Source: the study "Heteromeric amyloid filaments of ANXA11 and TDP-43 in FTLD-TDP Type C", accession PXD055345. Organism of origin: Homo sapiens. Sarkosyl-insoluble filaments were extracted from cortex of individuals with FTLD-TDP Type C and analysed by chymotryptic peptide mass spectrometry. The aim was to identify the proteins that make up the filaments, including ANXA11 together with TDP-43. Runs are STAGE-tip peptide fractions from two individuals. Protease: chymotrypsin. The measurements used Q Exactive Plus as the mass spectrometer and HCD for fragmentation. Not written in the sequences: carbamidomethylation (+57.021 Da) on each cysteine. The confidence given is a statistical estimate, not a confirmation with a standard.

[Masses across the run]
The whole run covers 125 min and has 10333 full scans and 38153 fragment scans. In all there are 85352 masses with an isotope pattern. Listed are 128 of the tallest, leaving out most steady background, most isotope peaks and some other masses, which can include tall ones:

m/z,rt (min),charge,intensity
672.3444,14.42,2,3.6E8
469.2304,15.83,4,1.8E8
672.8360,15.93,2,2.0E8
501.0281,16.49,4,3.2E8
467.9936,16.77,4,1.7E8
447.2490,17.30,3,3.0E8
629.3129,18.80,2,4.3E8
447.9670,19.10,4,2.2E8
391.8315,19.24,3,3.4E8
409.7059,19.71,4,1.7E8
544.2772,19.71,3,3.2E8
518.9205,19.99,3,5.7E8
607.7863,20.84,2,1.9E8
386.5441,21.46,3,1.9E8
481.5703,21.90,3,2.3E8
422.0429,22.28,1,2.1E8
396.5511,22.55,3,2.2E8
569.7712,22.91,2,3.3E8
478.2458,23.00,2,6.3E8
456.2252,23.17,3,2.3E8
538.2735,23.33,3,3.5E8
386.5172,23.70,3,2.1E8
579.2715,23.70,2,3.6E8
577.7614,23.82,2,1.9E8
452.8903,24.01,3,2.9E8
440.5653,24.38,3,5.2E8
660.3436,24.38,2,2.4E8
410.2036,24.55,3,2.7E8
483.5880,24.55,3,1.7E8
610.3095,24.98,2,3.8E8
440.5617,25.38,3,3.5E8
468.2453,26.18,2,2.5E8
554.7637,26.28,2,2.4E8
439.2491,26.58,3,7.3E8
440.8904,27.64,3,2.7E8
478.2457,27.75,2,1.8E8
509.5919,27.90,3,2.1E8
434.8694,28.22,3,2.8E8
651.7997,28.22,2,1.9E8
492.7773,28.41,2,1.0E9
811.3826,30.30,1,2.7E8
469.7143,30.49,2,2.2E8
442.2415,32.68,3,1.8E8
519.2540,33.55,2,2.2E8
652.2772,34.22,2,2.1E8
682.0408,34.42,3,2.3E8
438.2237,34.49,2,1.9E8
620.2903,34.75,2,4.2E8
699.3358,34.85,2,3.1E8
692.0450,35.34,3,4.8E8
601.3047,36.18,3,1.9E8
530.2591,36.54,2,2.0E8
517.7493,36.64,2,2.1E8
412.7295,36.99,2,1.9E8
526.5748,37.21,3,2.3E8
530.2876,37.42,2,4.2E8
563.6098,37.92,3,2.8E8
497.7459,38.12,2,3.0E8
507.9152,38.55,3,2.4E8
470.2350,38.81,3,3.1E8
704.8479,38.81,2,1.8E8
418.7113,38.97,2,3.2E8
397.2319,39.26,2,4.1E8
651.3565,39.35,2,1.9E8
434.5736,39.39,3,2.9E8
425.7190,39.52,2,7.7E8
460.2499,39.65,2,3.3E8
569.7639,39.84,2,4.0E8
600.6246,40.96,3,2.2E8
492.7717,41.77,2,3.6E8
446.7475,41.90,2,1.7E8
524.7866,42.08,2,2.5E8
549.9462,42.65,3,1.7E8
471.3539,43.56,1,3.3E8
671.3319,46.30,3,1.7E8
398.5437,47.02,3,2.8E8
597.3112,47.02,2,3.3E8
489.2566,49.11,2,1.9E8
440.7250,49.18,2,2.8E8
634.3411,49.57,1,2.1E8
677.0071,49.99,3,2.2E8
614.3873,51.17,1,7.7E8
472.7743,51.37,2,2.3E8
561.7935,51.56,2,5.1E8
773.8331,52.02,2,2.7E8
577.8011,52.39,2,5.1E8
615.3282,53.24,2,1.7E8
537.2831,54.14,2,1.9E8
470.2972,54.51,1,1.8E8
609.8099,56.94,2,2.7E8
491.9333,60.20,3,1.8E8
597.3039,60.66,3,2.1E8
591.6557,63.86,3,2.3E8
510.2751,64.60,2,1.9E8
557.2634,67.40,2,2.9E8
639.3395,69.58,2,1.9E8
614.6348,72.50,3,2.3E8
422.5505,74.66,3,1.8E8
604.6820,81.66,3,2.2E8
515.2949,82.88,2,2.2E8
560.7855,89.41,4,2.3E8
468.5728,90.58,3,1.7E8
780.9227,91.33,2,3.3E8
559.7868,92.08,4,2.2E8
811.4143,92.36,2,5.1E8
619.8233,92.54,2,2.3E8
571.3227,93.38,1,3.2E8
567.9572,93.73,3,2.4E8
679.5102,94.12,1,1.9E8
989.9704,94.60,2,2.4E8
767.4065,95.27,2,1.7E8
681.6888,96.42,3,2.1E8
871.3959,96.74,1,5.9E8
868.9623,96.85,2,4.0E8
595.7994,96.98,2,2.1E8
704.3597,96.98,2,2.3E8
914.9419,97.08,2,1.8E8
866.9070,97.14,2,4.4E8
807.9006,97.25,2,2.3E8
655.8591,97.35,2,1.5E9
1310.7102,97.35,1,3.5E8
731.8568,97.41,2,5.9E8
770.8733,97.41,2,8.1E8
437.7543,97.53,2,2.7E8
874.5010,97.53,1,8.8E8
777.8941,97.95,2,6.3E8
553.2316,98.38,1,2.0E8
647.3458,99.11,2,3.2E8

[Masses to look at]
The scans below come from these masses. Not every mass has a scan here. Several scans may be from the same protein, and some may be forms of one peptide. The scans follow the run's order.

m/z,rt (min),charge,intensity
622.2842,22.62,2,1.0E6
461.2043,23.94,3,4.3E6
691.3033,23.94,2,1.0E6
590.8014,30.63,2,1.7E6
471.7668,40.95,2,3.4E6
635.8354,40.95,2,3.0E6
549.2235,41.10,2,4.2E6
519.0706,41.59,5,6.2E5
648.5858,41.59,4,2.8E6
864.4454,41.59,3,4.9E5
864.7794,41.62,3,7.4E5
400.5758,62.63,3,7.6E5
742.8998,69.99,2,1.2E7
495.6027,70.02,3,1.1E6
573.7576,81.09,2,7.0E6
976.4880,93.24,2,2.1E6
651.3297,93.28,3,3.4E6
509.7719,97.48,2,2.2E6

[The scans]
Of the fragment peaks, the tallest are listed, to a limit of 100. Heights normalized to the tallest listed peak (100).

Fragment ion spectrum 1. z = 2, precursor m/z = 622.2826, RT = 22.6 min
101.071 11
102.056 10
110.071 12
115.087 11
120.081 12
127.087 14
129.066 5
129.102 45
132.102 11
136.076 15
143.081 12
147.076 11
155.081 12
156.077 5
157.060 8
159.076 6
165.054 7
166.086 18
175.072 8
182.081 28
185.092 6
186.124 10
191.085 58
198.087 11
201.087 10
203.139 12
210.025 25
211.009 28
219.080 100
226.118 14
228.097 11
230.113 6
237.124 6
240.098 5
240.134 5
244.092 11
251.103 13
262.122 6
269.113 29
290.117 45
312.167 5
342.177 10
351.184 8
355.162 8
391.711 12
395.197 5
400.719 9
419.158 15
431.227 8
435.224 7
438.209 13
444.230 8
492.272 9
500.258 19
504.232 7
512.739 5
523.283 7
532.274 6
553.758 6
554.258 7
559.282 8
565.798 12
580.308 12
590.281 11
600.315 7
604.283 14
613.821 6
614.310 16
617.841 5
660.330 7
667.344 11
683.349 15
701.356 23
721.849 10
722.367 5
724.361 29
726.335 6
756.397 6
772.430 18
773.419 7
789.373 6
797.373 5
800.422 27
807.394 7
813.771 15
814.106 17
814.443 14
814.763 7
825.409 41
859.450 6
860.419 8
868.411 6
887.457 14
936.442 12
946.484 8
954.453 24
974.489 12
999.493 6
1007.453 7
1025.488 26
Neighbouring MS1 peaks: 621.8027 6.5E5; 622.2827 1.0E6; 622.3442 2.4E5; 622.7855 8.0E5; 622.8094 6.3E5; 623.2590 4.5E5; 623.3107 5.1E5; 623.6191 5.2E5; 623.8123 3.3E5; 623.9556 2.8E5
Proposed sequence: M(+15.99)AAETGSGKTGAF
Probability: 0.99
Source protein: ATP-dependent RNA helicase DDX1 (DDX1, Q92499)
Assignments: 102.056 is imm. E; 120.081 is imm. F; 155.081 is b2-CH4SO+; 166.086 is y1+; 191.085 is a2+; 219.080 is b2+; 226.118 is b3-CH4SO+; 230.113 is int(TGA); 237.124 is y2+; 262.122 is a3+; 290.117 is b3+; 355.162 is b4-CH4SO+; 395.197 is y4+; 419.158 is b4+; 504.232 is b11++; 523.283 is y5+; 580.308 is y6+; 590.281 is precursor-CH4SO++; 667.344 is y7+; 724.361 is y8+; 807.394 is y9-H2O+; 825.409 is y9+; 936.442 is y10-H2O+; 954.453 is y10+; 1007.453 is b11+; 1025.488 is y11+

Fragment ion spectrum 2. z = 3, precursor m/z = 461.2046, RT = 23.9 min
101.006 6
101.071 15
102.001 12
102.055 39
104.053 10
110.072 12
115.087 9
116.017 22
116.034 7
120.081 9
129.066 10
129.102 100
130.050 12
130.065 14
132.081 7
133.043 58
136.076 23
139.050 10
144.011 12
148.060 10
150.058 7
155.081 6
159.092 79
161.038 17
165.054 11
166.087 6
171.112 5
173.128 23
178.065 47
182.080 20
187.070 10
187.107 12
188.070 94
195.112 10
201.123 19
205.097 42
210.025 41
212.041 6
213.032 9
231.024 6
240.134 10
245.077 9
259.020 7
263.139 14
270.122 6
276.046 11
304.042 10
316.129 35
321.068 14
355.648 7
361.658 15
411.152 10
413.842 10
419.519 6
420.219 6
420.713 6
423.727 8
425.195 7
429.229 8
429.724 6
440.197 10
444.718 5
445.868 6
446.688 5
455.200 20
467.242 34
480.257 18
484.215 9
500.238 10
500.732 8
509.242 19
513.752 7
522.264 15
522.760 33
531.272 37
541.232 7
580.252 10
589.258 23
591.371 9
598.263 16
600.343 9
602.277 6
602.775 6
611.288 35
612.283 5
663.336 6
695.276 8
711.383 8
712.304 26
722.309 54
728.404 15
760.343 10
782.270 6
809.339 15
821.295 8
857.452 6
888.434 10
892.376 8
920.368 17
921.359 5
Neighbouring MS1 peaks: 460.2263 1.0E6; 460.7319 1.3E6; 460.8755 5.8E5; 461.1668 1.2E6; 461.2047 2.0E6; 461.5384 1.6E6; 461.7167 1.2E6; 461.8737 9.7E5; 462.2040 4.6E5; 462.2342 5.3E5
Proposed sequence: CCQSREVKEW
Probability: 0.99
Source protein: ATP-dependent RNA helicase DDX1 (DDX1, Q92499)
Assignments: 101.071 is imm. Q; 102.055 is imm. E; 133.043 is a1+; 159.092 is imm. W; 205.097 is y1+; 316.129 is y2-H2O+; 321.068 is b2+; 411.152 is b6++; 423.727 is y6++; 455.200 is precursor-H2O+++; 467.242 is y7++; 522.264 is y8-H2O++; 522.760 is y8-NH3++; 531.272 is y8++; 580.252 is b9-H2O++; 589.258 is b9++; 602.277 is y9-H2O++; 602.775 is y9-NH3++; 611.288 is y9++; 821.295 is b6+; 892.376 is a7+; 920.368 is b7+

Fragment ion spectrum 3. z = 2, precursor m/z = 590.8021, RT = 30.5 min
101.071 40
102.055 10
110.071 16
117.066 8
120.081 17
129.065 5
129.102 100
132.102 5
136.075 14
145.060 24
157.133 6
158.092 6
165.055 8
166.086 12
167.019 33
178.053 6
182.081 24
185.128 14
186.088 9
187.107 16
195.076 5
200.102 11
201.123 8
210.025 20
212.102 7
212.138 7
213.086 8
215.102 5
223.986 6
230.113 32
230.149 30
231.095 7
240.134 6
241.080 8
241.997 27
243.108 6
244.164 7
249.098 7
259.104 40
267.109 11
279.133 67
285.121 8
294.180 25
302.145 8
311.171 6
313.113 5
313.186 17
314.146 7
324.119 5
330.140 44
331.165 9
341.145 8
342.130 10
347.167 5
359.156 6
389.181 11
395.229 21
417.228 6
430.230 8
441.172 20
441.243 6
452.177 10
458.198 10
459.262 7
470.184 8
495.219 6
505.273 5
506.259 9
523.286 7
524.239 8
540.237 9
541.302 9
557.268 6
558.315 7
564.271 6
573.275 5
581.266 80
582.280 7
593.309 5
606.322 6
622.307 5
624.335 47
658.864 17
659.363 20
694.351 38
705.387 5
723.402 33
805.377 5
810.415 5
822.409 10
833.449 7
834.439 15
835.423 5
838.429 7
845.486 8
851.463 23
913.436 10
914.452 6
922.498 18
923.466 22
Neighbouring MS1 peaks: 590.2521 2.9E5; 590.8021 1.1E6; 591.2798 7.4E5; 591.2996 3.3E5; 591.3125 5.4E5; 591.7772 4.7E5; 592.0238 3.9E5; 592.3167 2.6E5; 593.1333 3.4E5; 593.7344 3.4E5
Proposed sequence: SGNAQVTQTKF
Probability: 0.99
Source protein: ATP-dependent RNA helicase DDX1 (DDX1, Q92499)
Assignments: 101.071 is imm. Q; 117.066 is a2+; 120.081 is imm. F; 145.060 is b2+; 166.086 is y1+; 243.108 is int(GNA); 259.104 is b3+; 294.180 is y2+; 302.145 is a4+; 313.113 is b4-NH3+; 314.146 is int(NAQ); 330.140 is b4+; 395.229 is y3+; 417.228 is y7-H2O++; 430.230 is int(VTQT); 441.172 is b5-NH3+; 458.198 is b5+; 505.273 is y4-H2O+; 506.259 is y4-NH3+; 523.286 is y4+; 540.237 is b6-NH3+; 557.268 is b6+; 606.322 is y5-H2O+; 624.335 is y5+; 705.387 is y6-H2O+; 723.402 is y6+; 833.449 is y7-H2O+; 834.439 is y7-NH3+; 851.463 is y7+; 922.498 is y8+

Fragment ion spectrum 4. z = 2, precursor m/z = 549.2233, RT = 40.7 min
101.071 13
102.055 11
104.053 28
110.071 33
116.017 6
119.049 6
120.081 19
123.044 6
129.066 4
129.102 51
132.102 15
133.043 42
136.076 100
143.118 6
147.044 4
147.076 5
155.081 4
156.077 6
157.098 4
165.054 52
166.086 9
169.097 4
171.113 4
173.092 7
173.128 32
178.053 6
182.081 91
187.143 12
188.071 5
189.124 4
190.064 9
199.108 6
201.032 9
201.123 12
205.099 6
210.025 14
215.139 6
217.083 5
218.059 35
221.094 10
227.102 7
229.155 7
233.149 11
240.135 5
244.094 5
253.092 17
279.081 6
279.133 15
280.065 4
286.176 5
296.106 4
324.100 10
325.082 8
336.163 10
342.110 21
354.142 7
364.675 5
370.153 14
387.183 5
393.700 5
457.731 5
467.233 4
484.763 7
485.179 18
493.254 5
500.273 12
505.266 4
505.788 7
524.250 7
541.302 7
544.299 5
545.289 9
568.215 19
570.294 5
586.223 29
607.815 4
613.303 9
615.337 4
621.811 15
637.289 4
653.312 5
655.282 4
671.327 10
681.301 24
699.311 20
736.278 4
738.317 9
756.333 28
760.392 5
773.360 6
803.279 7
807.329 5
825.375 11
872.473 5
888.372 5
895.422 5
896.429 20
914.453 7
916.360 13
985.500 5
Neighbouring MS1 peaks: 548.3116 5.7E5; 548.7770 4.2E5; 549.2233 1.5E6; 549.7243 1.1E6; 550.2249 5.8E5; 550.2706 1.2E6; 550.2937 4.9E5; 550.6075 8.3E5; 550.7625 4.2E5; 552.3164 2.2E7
Proposed sequence: TMHDTIGCY
Probability: 0.99
Source protein: ATP-dependent RNA helicase DDX1 (DDX1, Q92499)
Assignments: 104.053 is imm. M; 110.071 is imm. H; 133.043 is imm. C(cam); 136.076 is imm. Y; 182.081 is y1+; 205.099 is a2+; 324.100 is y2-H2O+; 342.110 is y2+; 354.142 is int(HDT); 370.153 is b3+; 387.183 is int(DTIG); 485.179 is b4+; 568.215 is b5-H2O+; 586.223 is b5+; 681.301 is b6-H2O+; 699.311 is b6+; 738.317 is b7-H2O+; 756.333 is b7+; 888.372 is a8+; 916.360 is b8+

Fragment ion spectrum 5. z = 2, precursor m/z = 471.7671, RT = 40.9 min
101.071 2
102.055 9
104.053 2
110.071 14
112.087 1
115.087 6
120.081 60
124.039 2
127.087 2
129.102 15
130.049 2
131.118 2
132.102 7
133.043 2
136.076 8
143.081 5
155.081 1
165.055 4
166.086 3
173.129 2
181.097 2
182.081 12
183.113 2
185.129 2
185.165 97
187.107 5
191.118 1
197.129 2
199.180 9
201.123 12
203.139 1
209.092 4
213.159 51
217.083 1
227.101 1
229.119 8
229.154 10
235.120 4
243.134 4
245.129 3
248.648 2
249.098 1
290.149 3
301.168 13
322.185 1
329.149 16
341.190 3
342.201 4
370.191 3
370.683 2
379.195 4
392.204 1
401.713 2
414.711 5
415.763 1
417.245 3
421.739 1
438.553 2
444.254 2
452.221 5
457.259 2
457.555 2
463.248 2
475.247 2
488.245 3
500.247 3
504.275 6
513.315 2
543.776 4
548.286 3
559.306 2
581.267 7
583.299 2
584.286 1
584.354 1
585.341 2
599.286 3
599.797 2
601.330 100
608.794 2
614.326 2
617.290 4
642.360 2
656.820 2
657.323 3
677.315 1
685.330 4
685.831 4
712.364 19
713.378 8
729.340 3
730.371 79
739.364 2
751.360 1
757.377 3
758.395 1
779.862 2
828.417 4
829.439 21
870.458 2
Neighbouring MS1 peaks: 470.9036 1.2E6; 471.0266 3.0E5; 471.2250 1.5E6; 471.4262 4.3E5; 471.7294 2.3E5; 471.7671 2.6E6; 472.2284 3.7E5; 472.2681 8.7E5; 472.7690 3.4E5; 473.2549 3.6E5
Proposed sequence: IVEPSREL
Probability: 0.98
Source protein: ATP-dependent RNA helicase DDX1 (DDX1, Q92499)
Assignments: 102.055 is imm. E; 112.087 is imm. R-NH3; 132.102 is y1+; 185.165 is a2+; 201.123 is int(VE-CO); 209.092 is int(EP-H2O); 213.159 is b2+; 227.101 is int(EP); 229.119 is int(VE); 243.134 is y2-H2O+; 301.168 is y5++; 341.190 is int(PSR); 342.201 is b3+; 417.245 is y3+; 463.248 is precursor-NH3++; 504.275 is y4+; 601.330 is y5+; 712.364 is y6-H2O+; 730.371 is y6+; 829.439 is y7+

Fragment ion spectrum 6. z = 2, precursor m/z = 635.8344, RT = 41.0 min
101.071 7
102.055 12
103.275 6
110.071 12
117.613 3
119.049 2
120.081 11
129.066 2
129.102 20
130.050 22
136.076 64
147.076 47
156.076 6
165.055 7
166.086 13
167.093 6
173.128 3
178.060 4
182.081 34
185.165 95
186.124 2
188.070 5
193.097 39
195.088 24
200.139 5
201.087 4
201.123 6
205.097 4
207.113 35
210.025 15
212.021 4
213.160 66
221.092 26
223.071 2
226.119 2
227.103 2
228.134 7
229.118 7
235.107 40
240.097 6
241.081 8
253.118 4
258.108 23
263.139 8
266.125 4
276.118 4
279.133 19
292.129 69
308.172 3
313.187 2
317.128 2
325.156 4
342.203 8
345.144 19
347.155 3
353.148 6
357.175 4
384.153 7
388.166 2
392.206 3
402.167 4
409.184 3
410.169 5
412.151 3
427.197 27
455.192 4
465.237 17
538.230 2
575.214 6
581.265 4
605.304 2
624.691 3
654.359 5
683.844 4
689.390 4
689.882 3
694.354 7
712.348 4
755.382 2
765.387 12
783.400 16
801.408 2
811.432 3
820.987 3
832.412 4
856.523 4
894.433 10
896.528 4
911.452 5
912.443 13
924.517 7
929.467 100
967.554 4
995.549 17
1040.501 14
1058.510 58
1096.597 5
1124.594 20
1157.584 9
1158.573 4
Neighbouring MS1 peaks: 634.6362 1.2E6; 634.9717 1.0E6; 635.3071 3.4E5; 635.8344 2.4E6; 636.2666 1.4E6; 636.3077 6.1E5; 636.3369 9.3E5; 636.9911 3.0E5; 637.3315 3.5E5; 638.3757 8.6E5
Compared with scan 5, this peptide measures about 328.13 Da heavier. Recurring here: scan 5's b2+ and b3+. Shifted by that mass, divided by the ion's charge: that scan's y4+ to 832.412 (y7+ here), y5+ to 929.467 (y8+ here), y5++ to 465.237 (y8++ here), y6+ to 1058.510 (y9+ here), y7+ to 1157.584 (y10+ here).
Proposed sequence: IVEPSRELAEQ
Probability: 0.99
Source protein: ATP-dependent RNA helicase DDX1 (DDX1, Q92499)
Assignments: 101.071 is imm. Q; 102.055 is imm. E; 129.066 is y1-H2O+; 130.050 is y1-NH3+; 147.076 is y1+; 185.165 is a2+; 201.087 is int(AE); 201.123 is int(VE-CO); 213.160 is b2+; 227.103 is int(EP); 229.118 is int(VE); 258.108 is y2-H2O+; 276.118 is y2+; 342.203 is b3+; 347.155 is y3+; 465.237 is y8++; 654.359 is int(PSRELA); 811.432 is b7+; 832.412 is y7+; 911.452 is y8-H2O+; 912.443 is y8-NH3+; 924.517 is b8+; 929.467 is y8+; 967.554 is a9+; 995.549 is b9+; 1040.501 is y9-H2O+; 1058.510 is y9+; 1096.597 is a10+; 1124.594 is b10+; 1157.584 is y10+

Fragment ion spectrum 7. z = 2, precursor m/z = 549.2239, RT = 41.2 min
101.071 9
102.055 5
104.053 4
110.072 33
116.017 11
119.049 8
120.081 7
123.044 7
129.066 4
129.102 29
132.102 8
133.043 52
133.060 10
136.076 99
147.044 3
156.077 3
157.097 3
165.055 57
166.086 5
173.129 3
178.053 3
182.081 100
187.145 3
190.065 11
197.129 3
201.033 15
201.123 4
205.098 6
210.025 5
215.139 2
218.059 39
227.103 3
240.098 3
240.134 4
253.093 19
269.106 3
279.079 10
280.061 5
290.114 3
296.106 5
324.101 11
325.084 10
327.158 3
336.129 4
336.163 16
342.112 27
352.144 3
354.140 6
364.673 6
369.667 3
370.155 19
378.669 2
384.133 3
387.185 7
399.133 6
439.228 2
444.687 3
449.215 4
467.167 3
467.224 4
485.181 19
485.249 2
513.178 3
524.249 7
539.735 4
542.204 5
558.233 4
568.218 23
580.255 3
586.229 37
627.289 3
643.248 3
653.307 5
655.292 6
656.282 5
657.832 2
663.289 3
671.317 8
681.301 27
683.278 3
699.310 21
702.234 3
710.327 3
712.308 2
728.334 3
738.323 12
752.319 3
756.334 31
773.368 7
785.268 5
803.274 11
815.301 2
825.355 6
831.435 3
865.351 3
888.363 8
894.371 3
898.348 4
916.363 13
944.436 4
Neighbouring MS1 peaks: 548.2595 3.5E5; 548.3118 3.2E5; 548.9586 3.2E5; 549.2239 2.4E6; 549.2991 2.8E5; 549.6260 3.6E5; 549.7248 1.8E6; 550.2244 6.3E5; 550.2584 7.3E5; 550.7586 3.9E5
Same precursor as scan 4. Shared peaks include scan 4's b3+, b4+, b5+, b6+, b7+, b8+, y1+ and y2+.
Proposed sequence: TMHDTIGCY
Probability: 0.99
Source protein: ATP-dependent RNA helicase DDX1 (DDX1, Q92499)
Assignments: 104.053 is imm. M; 110.072 is imm. H; 133.043 is imm. C(cam); 136.076 is imm. Y; 182.081 is y1+; 187.145 is int(TI-CO); 190.065 is int(GC-CO); 197.129 is int(TI-H2O); 205.098 is a2+; 215.139 is int(TI); 218.059 is int(GC); 253.093 is int(HD); 269.106 is int(MH); 324.101 is y2-H2O+; 336.129 is int(HDT-H2O); 342.112 is y2+; 352.144 is b3-H2O+; 354.140 is int(HDT); 369.667 is b7-H2O++; 370.155 is b3+; 378.669 is b7++; 384.133 is int(MHD); 387.185 is int(DTIG); 399.133 is y3+; 467.167 is b4-H2O+; 467.224 is int(HDTI); 485.181 is b4+; 558.233 is a5+; 568.218 is b5-H2O+; 586.229 is b5+; 671.317 is a6+; 681.301 is b6-H2O+; 699.310 is b6+; 738.323 is b7-H2O+; 756.334 is b7+; 865.351 is y7+; 898.348 is b8-H2O+; 916.363 is b8+

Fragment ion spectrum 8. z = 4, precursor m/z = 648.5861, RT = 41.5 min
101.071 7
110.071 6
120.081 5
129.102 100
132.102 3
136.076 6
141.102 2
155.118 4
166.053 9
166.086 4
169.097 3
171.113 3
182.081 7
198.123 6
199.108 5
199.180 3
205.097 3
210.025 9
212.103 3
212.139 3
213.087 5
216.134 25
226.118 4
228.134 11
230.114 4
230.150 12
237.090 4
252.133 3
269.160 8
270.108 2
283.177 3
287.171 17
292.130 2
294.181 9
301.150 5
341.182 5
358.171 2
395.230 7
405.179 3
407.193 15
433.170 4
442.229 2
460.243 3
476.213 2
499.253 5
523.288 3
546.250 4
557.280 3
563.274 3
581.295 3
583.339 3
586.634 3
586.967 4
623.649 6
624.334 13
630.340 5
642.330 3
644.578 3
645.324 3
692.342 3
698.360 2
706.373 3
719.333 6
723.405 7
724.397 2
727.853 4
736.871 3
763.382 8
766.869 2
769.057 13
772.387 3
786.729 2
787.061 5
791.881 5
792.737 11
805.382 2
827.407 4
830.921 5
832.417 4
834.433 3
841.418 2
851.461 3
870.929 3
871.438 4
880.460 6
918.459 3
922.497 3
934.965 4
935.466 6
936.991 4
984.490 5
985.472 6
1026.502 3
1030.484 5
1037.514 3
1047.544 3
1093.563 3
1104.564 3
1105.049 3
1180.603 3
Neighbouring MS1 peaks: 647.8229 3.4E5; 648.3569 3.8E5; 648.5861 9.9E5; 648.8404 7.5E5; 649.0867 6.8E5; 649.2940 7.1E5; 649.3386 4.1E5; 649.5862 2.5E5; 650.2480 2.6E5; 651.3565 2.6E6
Compared with scan 3, the neutral mass is about 1410.73 Da heavier. Recurring here: scan 3's y1+, y2+, y3+, y4+, y5+, y6+, y7+ and y8+.
Proposed sequence: SKAPDGYIVKSQHSGNAQVTQTKF
Probability: 0.99
Source protein: ATP-dependent RNA helicase DDX1 (DDX1, Q92499)
Assignments: 101.071 is imm. Q; 110.071 is imm. H; 120.081 is imm. F; 136.076 is imm. Y; 166.086 is y1+; 198.123 is b2-H2O+; 199.108 is b2-NH3+; 216.134 is b2+; 269.160 is b3-H2O+; 270.108 is int(PDG); 287.171 is b3+; 294.181 is y2+; 395.230 is y3+; 433.170 is int(PDGY); 499.253 is b5+; 523.288 is y4+; 557.280 is b16+++; 623.649 is b18+++; 624.334 is y5+; 645.324 is int(PDGYIV); 698.360 is y19+++; 706.373 is b13++; 719.333 is b7+; 723.405 is y6+; 766.869 is y14++; 769.057 is y21+++; 792.737 is y22+++; 830.921 is y15++; 832.417 is b8+; 834.433 is y7-NH3+; 851.461 is y7+; 870.929 is b17++; 871.438 is y16-H2O++; 880.460 is y16++; 922.497 is y8+; 934.965 is b18++; 935.466 is b18++ M+1; 936.991 is y17++; 984.490 is b19++; 1026.502 is b20-NH3++; 1093.563 is y10+; 1104.564 is y20++; 1180.603 is y11+

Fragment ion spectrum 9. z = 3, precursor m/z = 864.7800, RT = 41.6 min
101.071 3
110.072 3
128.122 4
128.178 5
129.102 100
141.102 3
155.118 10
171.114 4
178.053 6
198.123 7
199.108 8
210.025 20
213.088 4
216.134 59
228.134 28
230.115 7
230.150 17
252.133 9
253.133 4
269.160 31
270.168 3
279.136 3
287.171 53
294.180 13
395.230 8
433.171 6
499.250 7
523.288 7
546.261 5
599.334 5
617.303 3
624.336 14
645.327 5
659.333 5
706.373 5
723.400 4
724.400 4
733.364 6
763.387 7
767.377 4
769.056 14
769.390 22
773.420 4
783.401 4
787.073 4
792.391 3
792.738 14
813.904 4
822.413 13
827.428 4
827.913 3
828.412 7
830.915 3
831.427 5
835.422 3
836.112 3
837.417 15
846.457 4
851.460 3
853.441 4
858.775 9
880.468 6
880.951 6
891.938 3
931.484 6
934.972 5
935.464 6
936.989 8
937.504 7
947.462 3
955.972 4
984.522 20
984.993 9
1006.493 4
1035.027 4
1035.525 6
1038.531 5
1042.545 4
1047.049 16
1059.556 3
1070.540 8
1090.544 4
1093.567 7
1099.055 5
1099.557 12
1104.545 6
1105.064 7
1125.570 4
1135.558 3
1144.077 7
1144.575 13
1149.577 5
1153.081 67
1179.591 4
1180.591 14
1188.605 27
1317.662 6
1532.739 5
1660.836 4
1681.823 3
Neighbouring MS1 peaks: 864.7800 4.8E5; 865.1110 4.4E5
Proposed sequence: SKAPDGYIVKSQHSGNAQVTQTKF at M+1
Probability: 0.99
Source protein: ATP-dependent RNA helicase DDX1 (DDX1, Q92499)
Assignments: 101.071 is imm. Q; 110.072 is imm. H; 198.123 is b2-H2O+; 199.108 is b2-NH3+; 213.088 is int(PD); 216.134 is b2+; 228.134 is int(QV); 230.115 is int(TQ); 230.150 is int(TK); 269.160 is b3-H2O+; 287.171 is b3+; 294.180 is y2+; 395.230 is y3+; 433.171 is int(PDGY); 499.250 is b5+; 523.288 is y4+; 624.336 is y5+; 645.327 is int(PDGYIV); 659.333 is y12++; 706.373 is b13++; 723.400 is y6+; 724.400 is y6+ M+1; 769.056 is y21+++; 769.390 is b15-H2O++; 792.738 is y22+++; 822.413 is y15-NH3++; 830.915 is y15++; 835.422 is b16++; 851.460 is y7+; 858.775 is precursor-NH3+++; 880.468 is y16++; 931.484 is b9+; 934.972 is b18++; 936.989 is y17++; 1035.027 is b20++; 1035.525 is b20++ M+1; 1038.531 is y19-NH3++; 1042.545 is b10-NH3+; 1047.049 is y19++; 1090.544 is b21-NH3++; 1093.567 is y10+; 1099.055 is b21++; 1099.557 is b21++ M+1; 1104.545 is y20++; 1144.077 is y21-H2O++; 1144.575 is y21-NH3++; 1149.577 is b22++; 1153.081 is y21++; 1179.591 is y22-H2O++; 1180.591 is y11+; 1188.605 is y22++; 1317.662 is y12+; 1532.739 is y14+; 1660.836 is y15+

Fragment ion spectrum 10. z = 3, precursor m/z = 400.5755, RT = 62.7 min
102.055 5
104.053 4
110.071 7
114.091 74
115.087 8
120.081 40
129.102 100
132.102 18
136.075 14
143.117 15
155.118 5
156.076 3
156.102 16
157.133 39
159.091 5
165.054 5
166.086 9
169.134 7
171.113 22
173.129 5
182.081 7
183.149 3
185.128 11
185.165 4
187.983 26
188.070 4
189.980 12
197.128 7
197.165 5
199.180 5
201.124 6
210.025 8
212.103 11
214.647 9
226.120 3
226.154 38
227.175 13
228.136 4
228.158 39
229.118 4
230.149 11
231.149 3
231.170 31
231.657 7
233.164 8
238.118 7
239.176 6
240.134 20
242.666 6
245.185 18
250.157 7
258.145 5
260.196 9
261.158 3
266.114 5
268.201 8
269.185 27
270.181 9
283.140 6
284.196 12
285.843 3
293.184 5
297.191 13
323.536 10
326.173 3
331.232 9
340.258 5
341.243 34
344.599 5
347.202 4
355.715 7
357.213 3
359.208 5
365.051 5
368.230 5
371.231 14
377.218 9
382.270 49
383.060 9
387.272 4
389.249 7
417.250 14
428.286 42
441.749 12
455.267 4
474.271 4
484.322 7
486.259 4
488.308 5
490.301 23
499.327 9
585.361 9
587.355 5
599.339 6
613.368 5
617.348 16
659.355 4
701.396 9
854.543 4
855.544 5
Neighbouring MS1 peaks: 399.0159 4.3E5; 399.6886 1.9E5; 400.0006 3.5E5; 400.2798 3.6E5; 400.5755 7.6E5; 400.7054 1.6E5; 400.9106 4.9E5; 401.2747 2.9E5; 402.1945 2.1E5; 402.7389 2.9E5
Proposed sequence: TKFLPNAPKAL
Probability: 0.99
Source protein: ATP-dependent RNA helicase DDX1 (DDX1, Q92499)
Assignments: 114.091 is y1-H2O+; 120.081 is imm. F; 132.102 is y1+; 185.128 is y2-H2O+; 214.647 is y4++; 230.149 is b2+; 331.232 is y3+; 347.202 is y7-NH3++; 355.715 is y7++; 359.208 is b3-H2O+; 377.218 is b3+; 428.286 is y4+; 490.301 is b4+; 499.327 is y5+; 587.355 is b5+; 613.368 is y6+; 701.396 is b6+

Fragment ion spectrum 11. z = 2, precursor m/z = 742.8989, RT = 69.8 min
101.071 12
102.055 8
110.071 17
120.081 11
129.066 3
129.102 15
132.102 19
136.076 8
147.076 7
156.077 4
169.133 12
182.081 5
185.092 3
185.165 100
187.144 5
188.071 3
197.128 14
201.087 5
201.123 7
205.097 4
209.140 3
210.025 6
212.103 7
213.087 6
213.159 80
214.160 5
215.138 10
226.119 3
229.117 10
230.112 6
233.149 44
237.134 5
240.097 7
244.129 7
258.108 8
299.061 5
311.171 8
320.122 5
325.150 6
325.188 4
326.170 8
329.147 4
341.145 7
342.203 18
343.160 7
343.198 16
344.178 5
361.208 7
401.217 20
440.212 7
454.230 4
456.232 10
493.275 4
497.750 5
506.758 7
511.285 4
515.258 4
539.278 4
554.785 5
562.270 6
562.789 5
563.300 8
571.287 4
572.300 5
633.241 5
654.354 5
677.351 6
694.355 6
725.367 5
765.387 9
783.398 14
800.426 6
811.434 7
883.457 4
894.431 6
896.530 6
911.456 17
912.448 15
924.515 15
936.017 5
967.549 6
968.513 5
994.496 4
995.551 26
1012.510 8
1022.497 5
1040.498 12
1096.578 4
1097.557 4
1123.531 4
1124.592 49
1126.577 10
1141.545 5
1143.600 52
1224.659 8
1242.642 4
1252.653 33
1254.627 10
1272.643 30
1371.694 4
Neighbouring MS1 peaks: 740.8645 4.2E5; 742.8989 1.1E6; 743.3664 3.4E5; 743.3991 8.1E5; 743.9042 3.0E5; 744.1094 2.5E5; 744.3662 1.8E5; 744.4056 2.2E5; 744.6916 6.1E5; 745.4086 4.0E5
Against scan 6, this peptide measures about 214.13 Da heavier. The peaks in common include scan 6's b2+, b3+, b7+, b8+, b9+ and b10+. Shifted by that mass, divided by the ion's charge: that scan's y1+ to 361.208 (y3+ here), y8+ to 1143.600 (y10+ here), y8++ to 572.300 (y10++ here), y9+ to 1272.643 (y11+ here).
Proposed sequence: IVEPSRELAEQTL
Probability: 0.99
Source protein: ATP-dependent RNA helicase DDX1 (DDX1, Q92499)
Assignments: 101.071 is imm. Q; 102.055 is imm. E; 132.102 is y1+; 185.092 is int(PS); 185.165 is a2+; 201.087 is int(AE); 201.123 is int(VE-CO); 212.103 is int(QT-H2O); 213.159 is b2+; 214.160 is b2+ M+1; 215.138 is y2-H2O+; 229.117 is int(VE); 230.112 is int(QT); 233.149 is y2+; 240.097 is int(EQ-H2O); 258.108 is int(EQ); 326.170 is int(VEP); 329.147 is int(AEQ); 342.203 is b3+; 343.198 is y3-H2O+; 344.178 is y3-NH3+; 361.208 is y3+; 515.258 is y9-NH3++; 563.300 is y10-H2O++; 572.300 is y10++; 654.354 is int(PSRELA); 677.351 is b12++; 811.434 is b7+; 924.515 is b8+; 995.551 is b9+; 1124.592 is b10+; 1126.577 is y10-NH3+; 1143.600 is y10+; 1224.659 is a11+; 1252.653 is b11+; 1254.627 is y11-H2O+; 1272.643 is y11+

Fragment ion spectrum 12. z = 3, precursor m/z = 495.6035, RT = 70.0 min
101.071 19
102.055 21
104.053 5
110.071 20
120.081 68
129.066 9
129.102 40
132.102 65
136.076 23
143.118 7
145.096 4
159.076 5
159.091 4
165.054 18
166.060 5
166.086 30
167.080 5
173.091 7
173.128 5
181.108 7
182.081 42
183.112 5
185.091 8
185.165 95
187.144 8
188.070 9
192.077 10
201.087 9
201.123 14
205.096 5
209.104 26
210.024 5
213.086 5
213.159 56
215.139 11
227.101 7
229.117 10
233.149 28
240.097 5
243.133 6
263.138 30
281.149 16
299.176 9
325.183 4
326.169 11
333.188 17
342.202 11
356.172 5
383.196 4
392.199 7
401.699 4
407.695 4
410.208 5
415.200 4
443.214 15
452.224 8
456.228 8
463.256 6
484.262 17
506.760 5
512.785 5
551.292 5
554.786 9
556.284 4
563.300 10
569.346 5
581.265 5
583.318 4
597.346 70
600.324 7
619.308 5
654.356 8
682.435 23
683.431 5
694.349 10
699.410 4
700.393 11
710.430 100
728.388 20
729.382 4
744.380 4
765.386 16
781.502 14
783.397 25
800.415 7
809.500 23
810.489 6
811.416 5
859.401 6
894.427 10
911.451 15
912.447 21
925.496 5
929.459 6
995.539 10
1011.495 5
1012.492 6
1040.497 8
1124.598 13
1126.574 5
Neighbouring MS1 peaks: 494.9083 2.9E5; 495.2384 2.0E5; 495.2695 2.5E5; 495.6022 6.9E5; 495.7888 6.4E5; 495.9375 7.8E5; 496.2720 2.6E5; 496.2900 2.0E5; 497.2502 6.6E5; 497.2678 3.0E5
Same neutral mass as scan 11, at another charge and at about the same time. Shared peaks include scan 11's b2+, b3+, b10+, y1+ and y2+.
Proposed sequence: IVEPSRELAEQTL
Probability: 0.99
Source protein: ATP-dependent RNA helicase DDX1 (DDX1, Q92499)
Assignments: 101.071 is imm. Q; 102.055 is imm. E; 132.102 is y1+; 185.165 is a2+; 213.159 is b2+; 215.139 is y2-H2O+; 233.149 is y2+; 326.169 is int(VEP); 333.188 is b6-NH3++; 342.202 is b3+; 443.214 is int(ELAE); 563.300 is y10-H2O++; 583.318 is int(PSREL); 654.356 is int(PSRELA); 1124.598 is b10+; 1126.574 is y10-NH3+

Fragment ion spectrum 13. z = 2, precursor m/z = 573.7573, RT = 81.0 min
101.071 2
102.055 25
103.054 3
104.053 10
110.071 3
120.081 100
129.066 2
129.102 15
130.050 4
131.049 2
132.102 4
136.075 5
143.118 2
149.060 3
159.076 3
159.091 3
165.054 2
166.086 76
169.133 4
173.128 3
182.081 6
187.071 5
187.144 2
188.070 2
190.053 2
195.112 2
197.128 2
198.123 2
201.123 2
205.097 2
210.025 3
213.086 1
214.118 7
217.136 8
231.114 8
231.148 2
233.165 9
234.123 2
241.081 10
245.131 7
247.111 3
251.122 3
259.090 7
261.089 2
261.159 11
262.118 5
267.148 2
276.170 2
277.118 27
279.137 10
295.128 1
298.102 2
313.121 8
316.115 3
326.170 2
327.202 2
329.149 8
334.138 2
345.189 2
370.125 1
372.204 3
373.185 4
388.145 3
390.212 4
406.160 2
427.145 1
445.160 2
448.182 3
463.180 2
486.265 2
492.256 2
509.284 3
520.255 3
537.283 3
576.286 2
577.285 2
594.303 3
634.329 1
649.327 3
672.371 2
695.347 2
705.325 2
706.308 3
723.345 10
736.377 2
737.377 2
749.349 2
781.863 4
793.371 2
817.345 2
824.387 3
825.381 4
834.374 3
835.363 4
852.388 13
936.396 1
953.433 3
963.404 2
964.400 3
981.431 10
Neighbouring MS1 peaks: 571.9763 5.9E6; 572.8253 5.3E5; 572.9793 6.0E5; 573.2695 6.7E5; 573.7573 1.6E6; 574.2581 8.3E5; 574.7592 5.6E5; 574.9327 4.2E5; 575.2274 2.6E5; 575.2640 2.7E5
Proposed sequence: KFNFGEEEF
Probability: 0.99
Source protein: ATP-dependent RNA helicase DDX1 (DDX1, Q92499)
Assignments: 102.055 is imm. E; 120.081 is imm. F; 159.076 is int(GE-CO); 166.086 is y1+; 187.071 is int(GE); 205.097 is int(FG); 234.123 is int(FN-CO); 241.081 is int(EE-H2O); 259.090 is int(EE); 262.118 is int(FN); 276.170 is b2+; 277.118 is y2-H2O+; 295.128 is y2+; 298.102 is int(GEE-H2O); 316.115 is int(GEE); 334.138 is int(FGE); 372.204 is b3-H2O+; 373.185 is b3-NH3+; 390.212 is b3+; 406.160 is y3-H2O+; 448.182 is int(NFGE); 463.180 is int(FGEE); 509.284 is a4+; 520.255 is b4-NH3+; 537.283 is b4+; 576.286 is b5-H2O+; 594.303 is b5+; 695.347 is a6+; 723.345 is b6+; 824.387 is a7+; 834.374 is b7-H2O+; 835.363 is b7-NH3+; 852.388 is b7+; 953.433 is a8+; 964.400 is b8-NH3+; 981.431 is b8+

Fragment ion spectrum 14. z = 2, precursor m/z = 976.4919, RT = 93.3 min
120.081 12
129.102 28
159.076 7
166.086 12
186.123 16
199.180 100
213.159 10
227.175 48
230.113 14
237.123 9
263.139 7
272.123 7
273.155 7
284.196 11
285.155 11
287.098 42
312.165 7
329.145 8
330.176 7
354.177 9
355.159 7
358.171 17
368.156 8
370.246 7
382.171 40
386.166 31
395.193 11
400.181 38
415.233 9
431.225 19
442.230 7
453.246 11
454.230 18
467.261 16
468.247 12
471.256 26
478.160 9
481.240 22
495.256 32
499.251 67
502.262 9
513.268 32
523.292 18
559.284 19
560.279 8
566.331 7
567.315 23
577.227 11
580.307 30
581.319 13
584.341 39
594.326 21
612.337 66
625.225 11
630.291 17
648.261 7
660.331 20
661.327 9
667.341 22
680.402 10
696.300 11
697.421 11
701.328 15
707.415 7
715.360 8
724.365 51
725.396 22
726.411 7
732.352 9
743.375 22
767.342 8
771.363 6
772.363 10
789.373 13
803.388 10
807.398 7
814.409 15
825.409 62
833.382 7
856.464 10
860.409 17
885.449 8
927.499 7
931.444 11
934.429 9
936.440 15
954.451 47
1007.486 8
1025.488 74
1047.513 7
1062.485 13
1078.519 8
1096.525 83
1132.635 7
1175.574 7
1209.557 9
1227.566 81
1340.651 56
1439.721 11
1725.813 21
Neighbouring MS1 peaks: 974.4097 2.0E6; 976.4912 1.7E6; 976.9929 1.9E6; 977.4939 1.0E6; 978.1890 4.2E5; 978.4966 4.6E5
Relative to scan 1, this peptide measures about 708.42 Da heavier. Shared peaks include scan 1's y4+, y5+, y6+, y7+, y8+, y9+, y10+ and y11+. Moved by the same mass: scan 1's b2+ to 927.499 (b10+ here).
Proposed sequence: ILGGGDVLMAAETGSGKTGAF
Probability: 0.99
Source protein: ATP-dependent RNA helicase DDX1 (DDX1, Q92499)
Assignments: 120.081 is imm. F; 159.076 is int(TG); 166.086 is y1+; 186.123 is int(GK); 199.180 is a2+; 213.159 is int(VL); 227.175 is b2+; 230.113 is int(TGA); 237.123 is y2+; 272.123 is int(GDV); 273.155 is int(SGK); 284.196 is b3+; 285.155 is int(LGGG); 287.098 is int(GGGD); 329.145 is int(GGDV); 330.176 is int(GSGK); 395.193 is y4+; 495.256 is b6-H2O+; 513.268 is b6+; 523.292 is y5+; 580.307 is y6+; 584.341 is a7+; 594.326 is b7-H2O+; 612.337 is b7+; 667.341 is y7+; 707.415 is b8-H2O+; 724.365 is y8+; 807.398 is y9-H2O+; 825.409 is y9+; 856.464 is b9+; 885.449 is b20-NH3++; 927.499 is b10+; 936.440 is y10-H2O+; 954.451 is y10+; 1007.486 is y11-H2O+; 1025.488 is y11+; 1078.519 is y12-H2O+; 1096.525 is y12+; 1209.557 is y13-H2O+; 1227.566 is y13+; 1340.651 is y14+; 1439.721 is y15+; 1725.813 is y19+

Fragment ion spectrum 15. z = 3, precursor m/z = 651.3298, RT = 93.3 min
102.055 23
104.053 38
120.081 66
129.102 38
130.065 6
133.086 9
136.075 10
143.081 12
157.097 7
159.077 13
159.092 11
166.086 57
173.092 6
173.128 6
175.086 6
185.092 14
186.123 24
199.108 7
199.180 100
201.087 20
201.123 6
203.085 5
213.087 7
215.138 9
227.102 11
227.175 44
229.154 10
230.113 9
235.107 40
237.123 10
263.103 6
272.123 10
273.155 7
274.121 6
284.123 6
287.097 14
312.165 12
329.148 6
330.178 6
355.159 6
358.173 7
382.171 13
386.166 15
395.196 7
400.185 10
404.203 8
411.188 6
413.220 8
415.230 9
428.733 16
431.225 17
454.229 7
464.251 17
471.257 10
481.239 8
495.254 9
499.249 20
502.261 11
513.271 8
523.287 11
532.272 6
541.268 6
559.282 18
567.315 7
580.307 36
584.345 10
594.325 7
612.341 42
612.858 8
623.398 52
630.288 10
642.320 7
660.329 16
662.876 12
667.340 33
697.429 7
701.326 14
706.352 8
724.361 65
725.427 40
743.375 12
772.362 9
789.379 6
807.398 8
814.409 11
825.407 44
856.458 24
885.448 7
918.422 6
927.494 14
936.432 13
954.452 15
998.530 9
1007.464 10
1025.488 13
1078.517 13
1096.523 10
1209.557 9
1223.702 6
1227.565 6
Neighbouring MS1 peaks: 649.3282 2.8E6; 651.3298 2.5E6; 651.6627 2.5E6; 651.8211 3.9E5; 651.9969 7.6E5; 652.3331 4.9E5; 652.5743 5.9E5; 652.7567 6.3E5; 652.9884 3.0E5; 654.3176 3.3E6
The same neutral mass as scan 14, at another charge and at about the same time. Recurring here: scan 14's y6+, y7+, y8+, y9+, y10+, y11+, y12+ and y13+.
Proposed sequence: ILGGGDVLMAAETGSGKTGAF
Probability: 0.99
Source protein: ATP-dependent RNA helicase DDX1 (DDX1, Q92499)
Assignments: 102.055 is imm. E; 104.053 is imm. M; 120.081 is imm. F; 143.081 is int(AA); 159.077 is int(TG); 166.086 is y1+; 173.092 is int(AE-CO); 186.123 is int(GK); 199.180 is a2+; 201.087 is int(AE); 203.085 is int(MA); 227.175 is b2+; 230.113 is int(TGA); 237.123 is y2+; 272.123 is int(GDV); 273.155 is int(SGK); 274.121 is int(MAA); 287.097 is int(GGGD); 330.178 is int(GSGK); 395.196 is y4+; 404.203 is y9-H2O++; 495.254 is b6-H2O+; 523.287 is y5+; 580.307 is y6+; 594.325 is b7-H2O+; 667.340 is y7+; 706.352 is y8-H2O+; 724.361 is y8+; 807.398 is y9-H2O+; 825.407 is y9+; 856.458 is b9+; 927.494 is b10+; 936.432 is y10-H2O+; 954.452 is y10+; 998.530 is b11+; 1025.488 is y11+; 1078.517 is y12-H2O+; 1096.523 is y12+; 1209.557 is y13-H2O+; 1227.565 is y13+

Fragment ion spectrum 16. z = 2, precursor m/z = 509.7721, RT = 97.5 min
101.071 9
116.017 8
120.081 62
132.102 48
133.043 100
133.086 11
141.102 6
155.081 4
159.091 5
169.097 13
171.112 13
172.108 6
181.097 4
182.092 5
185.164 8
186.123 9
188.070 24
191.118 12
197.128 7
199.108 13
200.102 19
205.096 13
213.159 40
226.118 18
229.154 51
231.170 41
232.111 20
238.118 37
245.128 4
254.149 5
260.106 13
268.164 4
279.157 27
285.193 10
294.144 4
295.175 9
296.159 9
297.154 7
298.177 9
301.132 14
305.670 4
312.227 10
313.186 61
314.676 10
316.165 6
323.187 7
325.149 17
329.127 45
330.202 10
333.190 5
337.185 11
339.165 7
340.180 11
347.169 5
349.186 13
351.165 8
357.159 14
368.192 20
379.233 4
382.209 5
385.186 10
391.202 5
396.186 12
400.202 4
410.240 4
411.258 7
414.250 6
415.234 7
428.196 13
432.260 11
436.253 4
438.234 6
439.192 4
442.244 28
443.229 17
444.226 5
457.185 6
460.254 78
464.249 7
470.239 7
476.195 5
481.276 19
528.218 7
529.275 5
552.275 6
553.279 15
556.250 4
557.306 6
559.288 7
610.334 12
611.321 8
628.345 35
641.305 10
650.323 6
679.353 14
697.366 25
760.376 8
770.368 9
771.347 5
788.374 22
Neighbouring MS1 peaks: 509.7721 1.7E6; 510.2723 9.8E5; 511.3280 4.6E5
Proposed sequence: QALFPACVL
Probability: 0.99
Source protein: ATP-dependent RNA helicase DDX1 (DDX1, Q92499)
Assignments: 101.071 is a1+; 120.081 is imm. F; 132.102 is y1+; 133.043 is imm. C(cam); 172.108 is a2+; 182.092 is b2-H2O+; 200.102 is b2+; 213.159 is y2-H2O+; 231.170 is y2+; 285.193 is a3+; 295.175 is b3-H2O+; 296.159 is b3-NH3+; 313.186 is b3+; 316.165 is int(FPA); 329.127 is int(PAC); 391.202 is y3+; 428.196 is int(PACV); 432.260 is a4+; 442.244 is b4-H2O+; 443.229 is b4-NH3+; 444.226 is y4-H2O+; 460.254 is b4+; 476.195 is int(FPAC); 557.306 is b5+; 559.288 is y5+; 610.334 is b6-H2O+; 611.321 is b6-NH3+; 628.345 is b6+; 760.376 is a7+; 770.368 is b7-H2O+; 771.347 is b7-NH3+; 788.374 is b7+

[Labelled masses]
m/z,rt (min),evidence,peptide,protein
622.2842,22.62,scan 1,M(+15.99)AAETGSGKTGAF,DDX1
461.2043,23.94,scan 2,CCQSREVKEW,DDX1
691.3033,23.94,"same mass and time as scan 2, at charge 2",CCQSREVKEW,DDX1
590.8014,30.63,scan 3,SGNAQVTQTKF,DDX1
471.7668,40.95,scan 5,IVEPSREL,DDX1
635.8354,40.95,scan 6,IVEPSRELAEQ,DDX1
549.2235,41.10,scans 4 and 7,TMHDTIGCY,DDX1
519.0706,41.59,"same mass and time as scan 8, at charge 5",SKAPDGYIVKSQHSGNAQVTQTKF,DDX1
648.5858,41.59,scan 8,SKAPDGYIVKSQHSGNAQVTQTKF,DDX1
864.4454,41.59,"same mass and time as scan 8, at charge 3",SKAPDGYIVKSQHSGNAQVTQTKF,DDX1
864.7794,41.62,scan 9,SKAPDGYIVKSQHSGNAQVTQTKF at M+1,DDX1
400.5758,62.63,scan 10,TKFLPNAPKAL,DDX1
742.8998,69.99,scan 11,IVEPSRELAEQTL,DDX1
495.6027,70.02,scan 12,IVEPSRELAEQTL,DDX1
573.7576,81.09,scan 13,KFNFGEEEF,DDX1
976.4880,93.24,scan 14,ILGGGDVLMAAETGSGKTGAF,DDX1
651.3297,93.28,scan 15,ILGGGDVLMAAETGSGKTGAF,DDX1
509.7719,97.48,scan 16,QALFPACVL,DDX1

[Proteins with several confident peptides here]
- Scans 1, 2, 3, 4, 5, 6, 7, 8, 9, 10, 11, 12, 13, 14, 15 and 16: 12 peptides of ATP-dependent RNA helicase DDX1 (DDX1, Q92499). These scans cover residues 36-56, 110-119, 187-195, 225-233, 239-247 and 259-303 of its 740 residues.